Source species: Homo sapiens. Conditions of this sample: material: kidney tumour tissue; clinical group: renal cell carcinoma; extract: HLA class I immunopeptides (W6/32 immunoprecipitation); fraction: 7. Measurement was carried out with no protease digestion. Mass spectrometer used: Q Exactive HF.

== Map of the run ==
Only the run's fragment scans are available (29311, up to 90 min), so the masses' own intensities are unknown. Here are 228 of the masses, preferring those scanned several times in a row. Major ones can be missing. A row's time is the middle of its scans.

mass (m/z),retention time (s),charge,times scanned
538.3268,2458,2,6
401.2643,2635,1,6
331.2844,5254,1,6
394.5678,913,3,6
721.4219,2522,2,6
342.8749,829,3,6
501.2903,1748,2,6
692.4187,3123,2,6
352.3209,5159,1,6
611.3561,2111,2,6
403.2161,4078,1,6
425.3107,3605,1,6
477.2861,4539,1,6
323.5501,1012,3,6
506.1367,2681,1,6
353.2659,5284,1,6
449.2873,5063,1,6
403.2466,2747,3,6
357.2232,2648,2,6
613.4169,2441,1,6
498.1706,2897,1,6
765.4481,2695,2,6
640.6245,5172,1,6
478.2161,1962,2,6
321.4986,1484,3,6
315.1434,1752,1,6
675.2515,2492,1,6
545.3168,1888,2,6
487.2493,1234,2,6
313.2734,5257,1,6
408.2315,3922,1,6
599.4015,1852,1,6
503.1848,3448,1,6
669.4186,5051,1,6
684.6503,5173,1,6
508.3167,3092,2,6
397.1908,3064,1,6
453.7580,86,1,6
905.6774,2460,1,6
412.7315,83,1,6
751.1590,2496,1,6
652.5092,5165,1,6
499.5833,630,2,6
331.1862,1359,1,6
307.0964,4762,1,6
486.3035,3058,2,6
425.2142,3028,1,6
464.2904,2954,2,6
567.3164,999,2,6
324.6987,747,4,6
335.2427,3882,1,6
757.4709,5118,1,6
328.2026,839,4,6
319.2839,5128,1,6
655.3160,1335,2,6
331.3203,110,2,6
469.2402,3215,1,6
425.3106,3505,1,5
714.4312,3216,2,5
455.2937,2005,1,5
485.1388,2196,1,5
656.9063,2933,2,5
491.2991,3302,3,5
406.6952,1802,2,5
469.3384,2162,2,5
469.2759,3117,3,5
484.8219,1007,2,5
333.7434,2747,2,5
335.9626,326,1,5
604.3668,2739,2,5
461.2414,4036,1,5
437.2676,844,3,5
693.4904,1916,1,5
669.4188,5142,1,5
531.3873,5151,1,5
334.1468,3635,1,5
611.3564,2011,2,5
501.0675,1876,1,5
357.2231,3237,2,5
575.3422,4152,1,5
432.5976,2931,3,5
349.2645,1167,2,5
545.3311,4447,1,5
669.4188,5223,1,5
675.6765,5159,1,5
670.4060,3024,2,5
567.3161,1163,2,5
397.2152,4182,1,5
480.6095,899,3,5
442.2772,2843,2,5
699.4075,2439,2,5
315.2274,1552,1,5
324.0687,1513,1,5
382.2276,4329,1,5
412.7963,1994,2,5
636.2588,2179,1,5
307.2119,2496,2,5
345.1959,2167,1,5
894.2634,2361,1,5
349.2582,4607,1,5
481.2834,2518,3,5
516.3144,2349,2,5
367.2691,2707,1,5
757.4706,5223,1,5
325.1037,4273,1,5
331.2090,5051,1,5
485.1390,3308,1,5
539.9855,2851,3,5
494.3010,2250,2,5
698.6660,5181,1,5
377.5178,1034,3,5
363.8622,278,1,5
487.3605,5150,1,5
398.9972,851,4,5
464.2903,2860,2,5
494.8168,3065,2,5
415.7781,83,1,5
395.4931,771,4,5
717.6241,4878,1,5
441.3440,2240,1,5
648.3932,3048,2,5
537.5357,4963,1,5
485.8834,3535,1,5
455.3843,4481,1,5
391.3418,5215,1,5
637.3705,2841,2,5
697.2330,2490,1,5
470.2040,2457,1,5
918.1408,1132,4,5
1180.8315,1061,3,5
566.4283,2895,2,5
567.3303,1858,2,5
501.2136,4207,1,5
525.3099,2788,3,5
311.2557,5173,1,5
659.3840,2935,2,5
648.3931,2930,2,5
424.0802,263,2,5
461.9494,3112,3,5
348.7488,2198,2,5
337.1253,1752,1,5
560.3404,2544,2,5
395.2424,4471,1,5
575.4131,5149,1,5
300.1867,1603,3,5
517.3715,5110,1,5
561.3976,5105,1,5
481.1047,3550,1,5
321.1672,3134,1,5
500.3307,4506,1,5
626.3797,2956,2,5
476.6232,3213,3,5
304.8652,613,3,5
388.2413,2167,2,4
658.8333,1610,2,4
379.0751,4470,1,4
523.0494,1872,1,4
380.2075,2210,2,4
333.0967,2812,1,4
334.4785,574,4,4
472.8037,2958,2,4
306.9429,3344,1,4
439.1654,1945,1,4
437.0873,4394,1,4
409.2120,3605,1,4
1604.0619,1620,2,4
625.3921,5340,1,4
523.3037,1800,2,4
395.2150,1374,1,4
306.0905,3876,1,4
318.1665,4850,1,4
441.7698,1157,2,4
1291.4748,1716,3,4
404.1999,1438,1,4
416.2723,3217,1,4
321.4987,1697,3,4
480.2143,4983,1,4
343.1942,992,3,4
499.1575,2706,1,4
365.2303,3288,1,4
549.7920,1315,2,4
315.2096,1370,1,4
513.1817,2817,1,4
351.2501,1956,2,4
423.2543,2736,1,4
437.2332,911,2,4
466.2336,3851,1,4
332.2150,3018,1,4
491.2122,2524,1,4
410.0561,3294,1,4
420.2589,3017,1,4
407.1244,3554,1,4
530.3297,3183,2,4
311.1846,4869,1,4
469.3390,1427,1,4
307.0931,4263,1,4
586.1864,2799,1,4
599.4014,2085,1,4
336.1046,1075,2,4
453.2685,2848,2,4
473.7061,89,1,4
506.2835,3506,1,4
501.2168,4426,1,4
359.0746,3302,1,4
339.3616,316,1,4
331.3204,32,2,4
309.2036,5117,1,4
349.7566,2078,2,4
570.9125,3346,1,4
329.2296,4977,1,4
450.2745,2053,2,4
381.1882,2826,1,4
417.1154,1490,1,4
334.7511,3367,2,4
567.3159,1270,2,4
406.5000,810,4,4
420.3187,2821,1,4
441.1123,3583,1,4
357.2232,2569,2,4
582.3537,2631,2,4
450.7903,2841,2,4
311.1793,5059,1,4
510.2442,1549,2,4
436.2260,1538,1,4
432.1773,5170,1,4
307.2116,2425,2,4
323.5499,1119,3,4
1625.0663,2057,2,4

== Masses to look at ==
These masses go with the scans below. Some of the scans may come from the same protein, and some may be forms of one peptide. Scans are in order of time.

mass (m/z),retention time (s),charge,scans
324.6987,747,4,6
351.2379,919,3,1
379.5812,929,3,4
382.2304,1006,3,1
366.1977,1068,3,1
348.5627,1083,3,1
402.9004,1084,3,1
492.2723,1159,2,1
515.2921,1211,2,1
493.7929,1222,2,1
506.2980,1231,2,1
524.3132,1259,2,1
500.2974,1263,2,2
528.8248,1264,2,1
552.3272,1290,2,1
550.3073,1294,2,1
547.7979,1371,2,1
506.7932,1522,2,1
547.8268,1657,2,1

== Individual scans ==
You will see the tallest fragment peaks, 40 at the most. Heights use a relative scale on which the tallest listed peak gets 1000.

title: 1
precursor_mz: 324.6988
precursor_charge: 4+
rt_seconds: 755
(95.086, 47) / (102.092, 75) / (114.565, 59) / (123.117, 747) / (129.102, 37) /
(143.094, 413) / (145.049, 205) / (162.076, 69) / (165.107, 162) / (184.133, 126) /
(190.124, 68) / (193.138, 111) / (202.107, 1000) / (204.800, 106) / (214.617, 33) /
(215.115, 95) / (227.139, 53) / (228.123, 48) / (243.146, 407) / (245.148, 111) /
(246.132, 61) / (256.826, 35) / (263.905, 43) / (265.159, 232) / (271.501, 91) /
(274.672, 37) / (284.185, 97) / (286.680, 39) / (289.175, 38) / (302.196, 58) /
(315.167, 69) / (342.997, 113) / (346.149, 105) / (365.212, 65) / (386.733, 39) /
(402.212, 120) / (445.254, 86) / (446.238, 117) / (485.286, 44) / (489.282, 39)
Interpreted peaks: nothing assigned
What it could be: not identified

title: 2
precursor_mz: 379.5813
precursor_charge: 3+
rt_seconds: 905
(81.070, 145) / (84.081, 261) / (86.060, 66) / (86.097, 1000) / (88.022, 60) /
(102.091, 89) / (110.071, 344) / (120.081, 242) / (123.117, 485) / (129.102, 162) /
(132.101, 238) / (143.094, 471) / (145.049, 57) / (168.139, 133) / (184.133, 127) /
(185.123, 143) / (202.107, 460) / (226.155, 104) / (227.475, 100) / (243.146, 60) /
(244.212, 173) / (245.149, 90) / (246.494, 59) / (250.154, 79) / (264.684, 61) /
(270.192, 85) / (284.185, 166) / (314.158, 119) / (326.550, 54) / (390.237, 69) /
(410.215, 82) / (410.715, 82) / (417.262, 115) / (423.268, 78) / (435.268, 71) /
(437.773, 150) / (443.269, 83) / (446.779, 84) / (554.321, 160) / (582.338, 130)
Interpreted peaks: 132.101 y1 +I; 270.192 b2 +RL; 417.262 b3 +F; 554.321 b4 +H; 390.237 b6²⁺ +PK; 446.779 b7²⁺ +L; 437.773 b7-H2O²⁺; 84.081 imm. K-NH3; 86.097 imm. L/I; 110.071 imm. H; 120.081 imm. F
What it could be:
- RLFHPKLII (99%)

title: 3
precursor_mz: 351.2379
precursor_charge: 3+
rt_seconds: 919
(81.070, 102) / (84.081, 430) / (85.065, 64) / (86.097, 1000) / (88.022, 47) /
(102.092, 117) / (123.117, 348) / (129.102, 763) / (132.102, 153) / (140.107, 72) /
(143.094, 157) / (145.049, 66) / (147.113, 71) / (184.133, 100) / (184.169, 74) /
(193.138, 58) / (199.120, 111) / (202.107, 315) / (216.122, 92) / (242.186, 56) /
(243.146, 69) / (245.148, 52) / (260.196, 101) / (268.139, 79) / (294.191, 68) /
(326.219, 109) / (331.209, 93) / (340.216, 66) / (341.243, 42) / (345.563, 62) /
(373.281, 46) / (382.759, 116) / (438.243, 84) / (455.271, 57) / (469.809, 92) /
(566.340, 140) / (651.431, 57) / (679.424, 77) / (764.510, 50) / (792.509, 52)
Interpreted peaks: 132.102 y1 +L; 260.196 y2 +K; 373.281 y3 +L; 268.139 b2 +(-17.03)-QR; 438.243 b4 +LG; 566.340 b5 +K; 679.424 b6 +I; 340.216 b6²⁺; 792.509 b7 +L; 242.186 y2-H2O; 331.209 b6-H2O²⁺; 651.431 a6; 764.510 a7; 345.563 precursor-NH3³⁺; 84.081 imm. K-NH3; 86.097 imm. L/I
What it could be:
- (-17.03)-QRLGKILKL (50%)
- (-17.03)-QRLGKILKI (50%)

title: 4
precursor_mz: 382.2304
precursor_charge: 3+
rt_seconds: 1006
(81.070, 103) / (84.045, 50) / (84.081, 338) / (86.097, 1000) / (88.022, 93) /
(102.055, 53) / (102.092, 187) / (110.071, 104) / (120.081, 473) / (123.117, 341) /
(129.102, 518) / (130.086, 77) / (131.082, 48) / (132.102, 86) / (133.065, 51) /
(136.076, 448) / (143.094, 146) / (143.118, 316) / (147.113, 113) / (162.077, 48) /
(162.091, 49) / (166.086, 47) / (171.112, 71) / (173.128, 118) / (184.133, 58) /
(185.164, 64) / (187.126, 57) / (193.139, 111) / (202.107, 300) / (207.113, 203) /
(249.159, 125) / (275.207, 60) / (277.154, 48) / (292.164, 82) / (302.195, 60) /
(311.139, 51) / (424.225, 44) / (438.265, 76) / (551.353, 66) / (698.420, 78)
Interpreted peaks: 147.113 y1 +K; 275.207 y2 +K; 438.265 y3 +Y; 551.353 y4 +L; 698.420 y5 +F; 171.112 b2 +AV; 129.102 y1-H2O; 130.086 y1-NH3; 143.118 a2; 249.159 LY-CO internal; 277.154 LY internal; 292.164 YK internal; 311.139 YF internal; 84.081 imm. K-NH3; 86.097 imm. L/I; 120.081 imm. F; 136.076 imm. Y
What it could be:
- AVLYFLYKK (99%)

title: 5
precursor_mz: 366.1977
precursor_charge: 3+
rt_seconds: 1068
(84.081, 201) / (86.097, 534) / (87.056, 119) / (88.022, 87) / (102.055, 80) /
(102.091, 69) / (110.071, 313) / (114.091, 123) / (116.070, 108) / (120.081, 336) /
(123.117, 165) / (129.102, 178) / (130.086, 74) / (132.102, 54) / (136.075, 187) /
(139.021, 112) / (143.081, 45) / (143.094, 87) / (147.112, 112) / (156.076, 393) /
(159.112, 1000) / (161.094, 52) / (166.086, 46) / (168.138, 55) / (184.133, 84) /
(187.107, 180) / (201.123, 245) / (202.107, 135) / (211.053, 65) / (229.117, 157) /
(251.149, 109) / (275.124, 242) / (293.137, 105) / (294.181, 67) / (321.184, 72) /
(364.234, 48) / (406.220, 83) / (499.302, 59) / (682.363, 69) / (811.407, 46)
Interpreted peaks: 156.076 y1 +H; 293.137 y2 +H; 406.220 y3 +L; 682.363 y5 +YL; 811.407 y6 +E; 187.107 b2 +SV; 275.124 y2-H2O; 159.112 a2; 201.123 VE-CO internal; 229.117 VE internal; 251.149 LH internal; 364.234 LLH internal; 86.097 imm. L/I; 102.055 imm. E; 110.071 imm. H; 136.075 imm. Y
What it could be:
- SVVEYLLHH (99%)

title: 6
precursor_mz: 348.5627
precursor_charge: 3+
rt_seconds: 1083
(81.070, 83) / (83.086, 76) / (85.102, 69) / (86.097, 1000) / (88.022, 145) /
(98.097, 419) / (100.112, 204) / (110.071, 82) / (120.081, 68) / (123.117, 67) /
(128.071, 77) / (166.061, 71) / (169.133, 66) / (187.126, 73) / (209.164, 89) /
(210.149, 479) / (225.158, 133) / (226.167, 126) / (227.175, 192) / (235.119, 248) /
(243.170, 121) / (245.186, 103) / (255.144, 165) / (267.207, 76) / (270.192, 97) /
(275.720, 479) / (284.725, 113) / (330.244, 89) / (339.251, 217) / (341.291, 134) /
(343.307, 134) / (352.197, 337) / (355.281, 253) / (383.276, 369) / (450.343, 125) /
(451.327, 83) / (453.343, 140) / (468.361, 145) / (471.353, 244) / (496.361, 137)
Interpreted peaks: 255.144 y2 +HV; 352.197 y3 +P; 270.192 b2 +RL; 383.276 b3 +L; 496.361 b4 +L; 355.281 a3; 468.361 a4; 86.097 imm. L/I; 110.071 imm. H
What it could be:
- RLLLPVPHV (99%)

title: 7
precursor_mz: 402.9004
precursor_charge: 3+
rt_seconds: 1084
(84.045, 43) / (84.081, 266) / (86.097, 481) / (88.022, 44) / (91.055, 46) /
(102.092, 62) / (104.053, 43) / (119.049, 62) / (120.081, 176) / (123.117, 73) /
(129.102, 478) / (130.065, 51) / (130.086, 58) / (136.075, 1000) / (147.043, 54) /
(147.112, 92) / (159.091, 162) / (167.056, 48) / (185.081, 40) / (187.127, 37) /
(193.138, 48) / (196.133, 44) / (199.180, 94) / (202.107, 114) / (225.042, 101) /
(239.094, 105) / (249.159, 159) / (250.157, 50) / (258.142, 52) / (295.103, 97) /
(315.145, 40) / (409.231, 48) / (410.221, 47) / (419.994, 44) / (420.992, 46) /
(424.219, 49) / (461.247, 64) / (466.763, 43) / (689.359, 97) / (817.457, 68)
Interpreted peaks: 147.112 y1 +K; 461.247 y3 +WQ; 689.359 y5 +DL; 817.457 y6 +K; 409.231 y6²⁺; 466.763 b7²⁺; 129.102 y1-H2O; 130.086 y1-NH3; 258.142 y2-NH3; 249.159 a2; 315.145 WQ internal; 84.045 imm. Q-NH3; 84.081 imm. K-NH3; 86.097 imm. L/I; 136.075 imm. Y; 159.091 imm. W
What it could be:
- YLLKDLWQK (99%)

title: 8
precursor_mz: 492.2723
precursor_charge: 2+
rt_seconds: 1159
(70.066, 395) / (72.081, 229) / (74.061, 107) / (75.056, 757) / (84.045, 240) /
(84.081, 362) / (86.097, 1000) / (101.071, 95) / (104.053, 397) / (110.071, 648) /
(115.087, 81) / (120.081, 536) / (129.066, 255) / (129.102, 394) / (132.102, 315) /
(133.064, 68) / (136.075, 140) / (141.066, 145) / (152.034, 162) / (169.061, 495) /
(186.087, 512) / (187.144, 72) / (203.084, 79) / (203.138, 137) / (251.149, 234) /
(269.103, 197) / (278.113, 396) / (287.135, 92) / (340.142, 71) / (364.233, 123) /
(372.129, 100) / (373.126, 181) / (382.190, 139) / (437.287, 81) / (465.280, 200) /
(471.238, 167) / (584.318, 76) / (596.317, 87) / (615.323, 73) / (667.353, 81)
Interpreted peaks: 132.102 y1 +I; 203.138 y2 +A; 471.238 y4 +HM; 584.318 y5 +L; 186.087 b2 +GQ; 287.135 b3 +T; 169.061 b2-NH3; 340.142 HMA internal; 364.233 LLH internal; 382.190 LHM internal; 465.280 TLLH internal; 74.061 imm. T; 84.045 imm. Q-NH3; 86.097 imm. L/I; 101.071 imm. Q; 104.053 imm. M; 110.071 imm. H
What it could be:
- GQTLLHMAI (99%)

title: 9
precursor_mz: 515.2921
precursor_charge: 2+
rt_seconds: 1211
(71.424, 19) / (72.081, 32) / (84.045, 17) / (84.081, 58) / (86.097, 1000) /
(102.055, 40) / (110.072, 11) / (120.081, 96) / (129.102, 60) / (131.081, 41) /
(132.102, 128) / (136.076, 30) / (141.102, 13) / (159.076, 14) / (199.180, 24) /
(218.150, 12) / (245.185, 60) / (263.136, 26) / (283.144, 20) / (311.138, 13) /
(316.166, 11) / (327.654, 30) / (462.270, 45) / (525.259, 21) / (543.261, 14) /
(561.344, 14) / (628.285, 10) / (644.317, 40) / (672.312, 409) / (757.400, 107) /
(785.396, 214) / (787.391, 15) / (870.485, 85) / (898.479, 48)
Interpreted peaks: 132.102 y1 +I; 245.185 y2 +L; 672.312 b6; 785.396 b7 +L; 898.479 b8 +L; 525.259 b5-H2O; 263.136 b5-H2O²⁺; 327.654 b6-H2O²⁺; 644.317 a6; 757.400 a7; 870.485 a8; 84.045 imm. E-H2O; 86.097 imm. L/I; 102.055 imm. E
What it could be:
- RMGPTELLI (98%)

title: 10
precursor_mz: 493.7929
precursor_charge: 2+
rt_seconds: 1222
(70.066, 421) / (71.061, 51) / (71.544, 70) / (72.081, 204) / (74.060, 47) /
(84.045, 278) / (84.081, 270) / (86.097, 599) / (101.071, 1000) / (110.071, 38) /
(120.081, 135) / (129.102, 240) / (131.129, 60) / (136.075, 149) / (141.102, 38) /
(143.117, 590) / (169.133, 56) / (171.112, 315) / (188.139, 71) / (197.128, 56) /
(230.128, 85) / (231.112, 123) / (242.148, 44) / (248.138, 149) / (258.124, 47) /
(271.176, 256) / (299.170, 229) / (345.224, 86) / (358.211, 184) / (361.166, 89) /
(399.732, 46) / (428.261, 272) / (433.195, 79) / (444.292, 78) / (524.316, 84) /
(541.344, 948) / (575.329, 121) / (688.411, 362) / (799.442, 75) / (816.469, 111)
Interpreted peaks: 345.224 y3 +GRI; 444.292 y4 +V; 541.344 y5 +P; 271.176 y5²⁺; 688.411 y6 +F; 816.469 y7 +Q; 171.112 b2 +GL; 299.170 b3 +Q; 524.316 y5-NH3; 799.442 y7-NH3; 143.117 a2; 169.133 PV-CO internal; 197.128 PV internal; 242.148 LQ internal; 70.066 imm. P; 72.081 imm. V; 84.045 imm. Q-NH3; 86.097 imm. L/I; 101.071 imm. Q; 120.081 imm. F
What it could be:
- GLQFPVGRI (99%)

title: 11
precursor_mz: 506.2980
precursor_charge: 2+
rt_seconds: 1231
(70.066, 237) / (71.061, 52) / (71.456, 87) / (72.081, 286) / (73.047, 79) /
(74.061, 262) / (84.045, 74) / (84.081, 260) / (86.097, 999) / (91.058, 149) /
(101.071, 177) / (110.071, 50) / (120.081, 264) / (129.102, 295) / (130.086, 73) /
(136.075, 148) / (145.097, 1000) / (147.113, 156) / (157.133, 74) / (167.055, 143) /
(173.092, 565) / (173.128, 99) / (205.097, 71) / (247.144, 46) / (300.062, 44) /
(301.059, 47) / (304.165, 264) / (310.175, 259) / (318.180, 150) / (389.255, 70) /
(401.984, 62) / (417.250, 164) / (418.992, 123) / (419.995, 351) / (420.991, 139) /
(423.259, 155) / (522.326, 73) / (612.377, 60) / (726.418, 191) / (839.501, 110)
Interpreted peaks: 147.113 y1 +K; 310.175 y2 +Y; 423.259 y3 +L; 522.326 y4 +V; 726.418 y6 +GF; 839.501 y7 +L; 173.092 b2 +TA; 129.102 y1-H2O; 130.086 y1-NH3; 74.061 a1; 145.097 a2; 205.097 GF internal; 247.144 FV internal; 304.165 GFV internal; 318.180 LGF internal; 417.250 LGFV internal; 72.081 imm. V; 84.081 imm. K-NH3; 86.097 imm. L/I; 120.081 imm. F; 136.075 imm. Y
What it could be:
- TALGFVLYK (99%)

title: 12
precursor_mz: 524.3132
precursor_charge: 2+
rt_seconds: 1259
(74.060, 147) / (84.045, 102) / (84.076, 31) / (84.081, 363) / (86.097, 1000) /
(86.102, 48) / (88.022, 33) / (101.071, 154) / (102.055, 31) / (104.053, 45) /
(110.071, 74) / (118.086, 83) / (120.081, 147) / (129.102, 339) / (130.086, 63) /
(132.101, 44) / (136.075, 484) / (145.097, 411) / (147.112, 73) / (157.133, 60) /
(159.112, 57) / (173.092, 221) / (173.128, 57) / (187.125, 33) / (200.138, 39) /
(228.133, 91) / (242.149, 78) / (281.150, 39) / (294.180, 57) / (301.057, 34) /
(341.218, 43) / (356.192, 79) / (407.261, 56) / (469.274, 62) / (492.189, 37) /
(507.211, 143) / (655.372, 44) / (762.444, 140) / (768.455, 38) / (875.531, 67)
Interpreted peaks: 147.112 y1 +K; 294.180 y2 +F; 407.261 y3 +L; 762.444 y6 +NLQ; 875.531 y7 +I; 173.092 b2 +TA; 129.102 y1-H2O; 130.086 y1-NH3; 74.060 a1; 145.097 a2; 200.138 IN-CO internal; 228.133 IN internal; 242.149 LQ internal; 341.218 INL internal; 356.192 NLQ internal; 469.274 INLQ internal; 84.045 imm. Q-NH3; 84.081 imm. K-NH3; 86.097 imm. L/I; 101.071 imm. Q; 120.081 imm. F
What it could be:
- TAINLQLFK (99%)

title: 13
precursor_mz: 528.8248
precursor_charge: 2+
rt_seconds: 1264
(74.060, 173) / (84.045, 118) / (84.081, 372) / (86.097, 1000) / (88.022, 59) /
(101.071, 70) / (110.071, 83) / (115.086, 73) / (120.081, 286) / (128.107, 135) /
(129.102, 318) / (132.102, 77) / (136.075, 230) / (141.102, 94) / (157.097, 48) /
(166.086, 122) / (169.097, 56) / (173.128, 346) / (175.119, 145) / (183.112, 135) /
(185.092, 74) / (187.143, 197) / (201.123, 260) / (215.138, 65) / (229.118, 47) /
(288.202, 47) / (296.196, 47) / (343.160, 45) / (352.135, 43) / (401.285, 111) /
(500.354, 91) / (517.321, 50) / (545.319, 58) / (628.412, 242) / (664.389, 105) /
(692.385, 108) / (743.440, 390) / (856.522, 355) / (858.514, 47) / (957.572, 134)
Interpreted peaks: 175.119 y1 +R; 288.202 y2 +L; 401.285 y3 +L; 500.354 y4 +V; 628.412 y5 +Q; 743.440 y6 +D; 856.522 y7 +L; 957.572 y8 +T; 201.123 b2 +VT; 183.112 b2-H2O; 296.196 b3-H2O; 173.128 a2; 187.143 TL-CO internal; 215.138 TL internal; 229.118 LD internal; 343.160 DQV internal; 74.060 imm. T; 84.045 imm. Q-NH3; 86.097 imm. L/I; 101.071 imm. Q
What it could be:
- VTLDQVLLR (99%)

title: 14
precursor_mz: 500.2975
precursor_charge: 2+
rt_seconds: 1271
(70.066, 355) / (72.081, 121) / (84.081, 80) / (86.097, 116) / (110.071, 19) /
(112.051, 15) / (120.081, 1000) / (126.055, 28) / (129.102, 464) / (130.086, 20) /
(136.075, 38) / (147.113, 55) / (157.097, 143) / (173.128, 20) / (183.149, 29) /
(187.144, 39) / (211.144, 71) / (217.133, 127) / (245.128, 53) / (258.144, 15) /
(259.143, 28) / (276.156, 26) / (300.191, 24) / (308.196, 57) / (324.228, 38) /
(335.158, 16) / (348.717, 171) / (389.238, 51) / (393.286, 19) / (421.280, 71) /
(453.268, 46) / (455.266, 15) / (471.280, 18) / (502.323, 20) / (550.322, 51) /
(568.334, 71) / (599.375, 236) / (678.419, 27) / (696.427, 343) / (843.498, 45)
Interpreted peaks: 147.113 y1 +K; 276.156 y2 +E; 389.238 y3 +L; 502.323 y4 +L; 599.375 y5 +P; 300.191 y5²⁺; 696.427 y6 +P; 348.717 y6²⁺; 843.498 y7 +F; 157.097 b2 +GV; 130.086 y1-NH3; 258.144 y2-H2O; 678.419 y6-H2O; 129.102 a2; 183.149 PL-CO internal; 211.144 PL internal; 217.133 FP-CO internal; 245.128 FP internal; 308.196 PPL internal; 324.228 PLL internal; 421.280 PPLL internal; 453.268 PLLE internal; 455.266 FPPL internal; 550.322 PPLLE internal; 70.066 imm. P; 72.081 imm. V; 84.081 imm. K-NH3; 86.097 imm. L/I; 120.081 imm. F
What it could be:
- GVFPPLLEK (99%)

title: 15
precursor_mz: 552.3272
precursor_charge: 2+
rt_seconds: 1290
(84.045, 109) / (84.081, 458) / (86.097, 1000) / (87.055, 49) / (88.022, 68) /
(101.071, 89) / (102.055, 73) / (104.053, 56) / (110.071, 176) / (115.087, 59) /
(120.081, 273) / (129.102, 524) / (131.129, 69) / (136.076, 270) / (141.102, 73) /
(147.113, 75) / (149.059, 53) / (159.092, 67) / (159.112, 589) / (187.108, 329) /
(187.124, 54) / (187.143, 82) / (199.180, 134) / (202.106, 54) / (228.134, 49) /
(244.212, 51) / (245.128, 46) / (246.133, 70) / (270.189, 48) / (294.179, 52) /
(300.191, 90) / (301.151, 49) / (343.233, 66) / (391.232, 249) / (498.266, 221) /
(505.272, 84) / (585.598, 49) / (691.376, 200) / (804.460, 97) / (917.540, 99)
Interpreted peaks: 147.113 y1 +K; 294.179 y2 +F; 391.232 y3 +P; 505.272 y4 +N; 691.376 y6 +SV; 804.460 y7 +I; 917.540 y8 +L; 187.108 b2 +SV; 300.191 b3 +L; 129.102 y1-H2O; 159.112 a2; 245.128 PF internal; 301.151 SVN internal; 84.081 imm. K-NH3; 86.097 imm. L/I; 87.055 imm. N; 120.081 imm. F
What it could be:
- SVLISVNPFK (99%)

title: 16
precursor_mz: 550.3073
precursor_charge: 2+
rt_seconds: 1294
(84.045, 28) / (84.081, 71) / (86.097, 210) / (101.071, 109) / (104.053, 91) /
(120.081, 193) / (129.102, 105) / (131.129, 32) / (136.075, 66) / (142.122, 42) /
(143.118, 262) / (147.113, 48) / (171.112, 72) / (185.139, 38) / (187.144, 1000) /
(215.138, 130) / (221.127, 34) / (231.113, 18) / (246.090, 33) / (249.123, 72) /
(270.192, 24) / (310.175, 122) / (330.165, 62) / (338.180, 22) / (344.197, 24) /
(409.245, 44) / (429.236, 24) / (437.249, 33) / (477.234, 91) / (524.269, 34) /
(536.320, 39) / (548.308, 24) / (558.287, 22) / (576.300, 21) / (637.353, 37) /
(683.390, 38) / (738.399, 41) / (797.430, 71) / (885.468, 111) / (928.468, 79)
Interpreted peaks: 147.113 y1 +K; 310.175 y2 +Y; 409.245 y3 +V; 524.269 y4 +D; 637.353 y5 +L; 738.399 y6 +T; 885.468 y7 +F; 215.138 b2 +TI; 129.102 y1-H2O; 344.197 b3-H2O; 187.144 a2; 221.127 FT-CO internal; 231.113 FT-H2O internal; 249.123 FT internal; 330.165 TLD internal; 429.236 TLDV internal; 477.234 FTLD internal; 84.081 imm. K-NH3; 86.097 imm. L/I; 120.081 imm. F; 136.075 imm. Y
What it could be:
- TIFTLDVYK (99%)

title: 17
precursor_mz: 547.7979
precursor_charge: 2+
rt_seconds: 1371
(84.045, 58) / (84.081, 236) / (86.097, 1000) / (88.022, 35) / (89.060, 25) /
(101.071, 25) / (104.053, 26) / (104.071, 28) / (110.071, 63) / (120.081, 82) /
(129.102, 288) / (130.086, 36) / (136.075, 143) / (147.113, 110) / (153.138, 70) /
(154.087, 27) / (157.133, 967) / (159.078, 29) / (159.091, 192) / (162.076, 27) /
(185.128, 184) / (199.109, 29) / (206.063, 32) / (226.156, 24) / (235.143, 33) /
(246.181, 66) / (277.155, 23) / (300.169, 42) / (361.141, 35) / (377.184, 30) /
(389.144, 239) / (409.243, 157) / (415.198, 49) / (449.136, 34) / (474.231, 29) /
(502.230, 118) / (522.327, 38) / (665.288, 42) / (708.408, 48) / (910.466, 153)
Interpreted peaks: 147.113 y1 +K; 246.181 y2 +V; 409.243 y3 +Y; 522.327 y4 +L; 708.408 y5 +W; 910.466 y7 +SD; 185.128 b2 +AI; 129.102 y1-H2O; 130.086 y1-NH3; 157.133 a2; 277.155 LY internal; 300.169 WL internal; 389.144 SDW internal; 415.198 DWL internal; 502.230 ISDW internal; 84.081 imm. K-NH3; 86.097 imm. L/I; 136.075 imm. Y; 159.091 imm. W
What it could be:
- AISDWLYVK (99%)

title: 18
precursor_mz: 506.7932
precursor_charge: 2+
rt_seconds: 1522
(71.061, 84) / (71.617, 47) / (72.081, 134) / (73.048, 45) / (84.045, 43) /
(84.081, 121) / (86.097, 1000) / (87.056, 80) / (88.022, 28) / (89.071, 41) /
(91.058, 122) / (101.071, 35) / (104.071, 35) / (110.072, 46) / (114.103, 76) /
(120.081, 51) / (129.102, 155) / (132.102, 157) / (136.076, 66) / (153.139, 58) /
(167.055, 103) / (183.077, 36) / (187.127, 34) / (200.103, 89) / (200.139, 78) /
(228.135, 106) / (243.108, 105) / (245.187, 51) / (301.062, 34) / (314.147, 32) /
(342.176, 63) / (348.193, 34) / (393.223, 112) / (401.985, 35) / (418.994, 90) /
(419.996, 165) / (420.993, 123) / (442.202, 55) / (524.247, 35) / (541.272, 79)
Interpreted peaks: 132.102 y1 +I; 245.187 y2 +L; 200.103 b2 +AQ; 314.147 b3 +N; 442.202 b4 +Q; 541.272 b5 +V; 183.077 b2-NH3; 524.247 b5-NH3; 200.139 QV-CO internal; 228.135 QV internal; 243.108 QN internal; 342.176 NQV internal; 72.081 imm. V; 84.045 imm. Q-NH3; 86.097 imm. L/I; 87.056 imm. N; 101.071 imm. Q
What it could be:
- AQNQVLNLI (99%)

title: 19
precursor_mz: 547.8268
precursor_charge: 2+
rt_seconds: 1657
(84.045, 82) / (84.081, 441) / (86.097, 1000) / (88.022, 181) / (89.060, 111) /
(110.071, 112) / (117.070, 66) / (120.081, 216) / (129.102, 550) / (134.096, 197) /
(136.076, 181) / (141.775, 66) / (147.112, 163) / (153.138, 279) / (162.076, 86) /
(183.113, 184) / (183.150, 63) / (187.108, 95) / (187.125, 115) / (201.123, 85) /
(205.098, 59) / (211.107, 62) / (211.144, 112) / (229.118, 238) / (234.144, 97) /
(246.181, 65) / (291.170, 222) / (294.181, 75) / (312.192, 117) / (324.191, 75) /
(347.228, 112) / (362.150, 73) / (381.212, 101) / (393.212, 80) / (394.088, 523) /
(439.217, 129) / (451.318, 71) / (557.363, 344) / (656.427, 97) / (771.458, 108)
Interpreted peaks: 147.112 y1 +K; 246.181 y2 +V; 347.228 y3 +T; 557.363 y5 +PL; 656.427 y6 +V; 771.458 y7 +D; 211.107 b2 +(-17.03)-QV; 324.191 b3 +L; 439.217 b4 +D; 129.102 y1-H2O; 84.045 a1; 183.113 a2; 294.181 PLT-H2O internal; 312.192 PLT internal; 84.081 imm. K-NH3; 86.097 imm. L/I
What it could be:
- (-17.03)-QVLDVPLTVK (99%)

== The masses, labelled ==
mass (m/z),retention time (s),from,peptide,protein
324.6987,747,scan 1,not assigned,-
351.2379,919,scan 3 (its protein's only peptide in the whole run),(-17.03)-QRLGKILKL (I or L uncertain),KDM7A (or a close relative) (rests on one peptide)
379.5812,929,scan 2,RLFHPKLII,SHMT1
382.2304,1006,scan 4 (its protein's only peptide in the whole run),AVLYFLYKK,MCAM (rests on one peptide)
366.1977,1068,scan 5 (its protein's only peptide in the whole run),SVVEYLLHH,TNKS (rests on one peptide)
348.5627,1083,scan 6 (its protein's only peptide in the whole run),RLLLPVPHV,TRPM2 (rests on one peptide)
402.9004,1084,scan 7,YLLKDLWQK,FGB
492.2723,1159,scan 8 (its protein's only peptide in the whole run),GQTLLHMAI,ANKFY1 (rests on one peptide)
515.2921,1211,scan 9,RMGPTELLI,FGB
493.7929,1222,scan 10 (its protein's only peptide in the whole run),GLQFPVGRI,H2AC1 (or a close relative) (rests on one peptide)
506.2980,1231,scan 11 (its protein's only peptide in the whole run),TALGFVLYK,MAOA (rests on one peptide)
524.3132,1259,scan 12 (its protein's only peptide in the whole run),TAINLQLFK,DENND1B (rests on one peptide)
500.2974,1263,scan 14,GVFPPLLEK,FMO3
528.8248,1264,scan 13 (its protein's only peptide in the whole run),VTLDQVLLR,FPGS (rests on one peptide)
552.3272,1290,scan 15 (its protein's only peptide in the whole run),SVLISVNPFK,MYO1E (or a close relative) (rests on one peptide)
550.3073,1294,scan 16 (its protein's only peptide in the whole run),TIFTLDVYK,SLC5A3 (rests on one peptide)
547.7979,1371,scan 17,AISDWLYVK,FMO3
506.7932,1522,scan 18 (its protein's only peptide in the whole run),AQNQVLNLI,RPA2 (rests on one peptide)
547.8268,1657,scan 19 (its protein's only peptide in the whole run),(-17.03)-QVLDVPLTVK,DUS3L (rests on one peptide)

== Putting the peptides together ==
- Scans 7 and 9: 2 peptides of Fibrinogen beta chain (FGB, P02675). These scans cover residues 149-157 and 334-342 of its 491 residues.
- Scans 14 and 17: 2 peptides of Flavin-containing monooxygenase 3 (FMO3, P31513). These scans cover residues 250-258 and 355-363 of its 532 residues.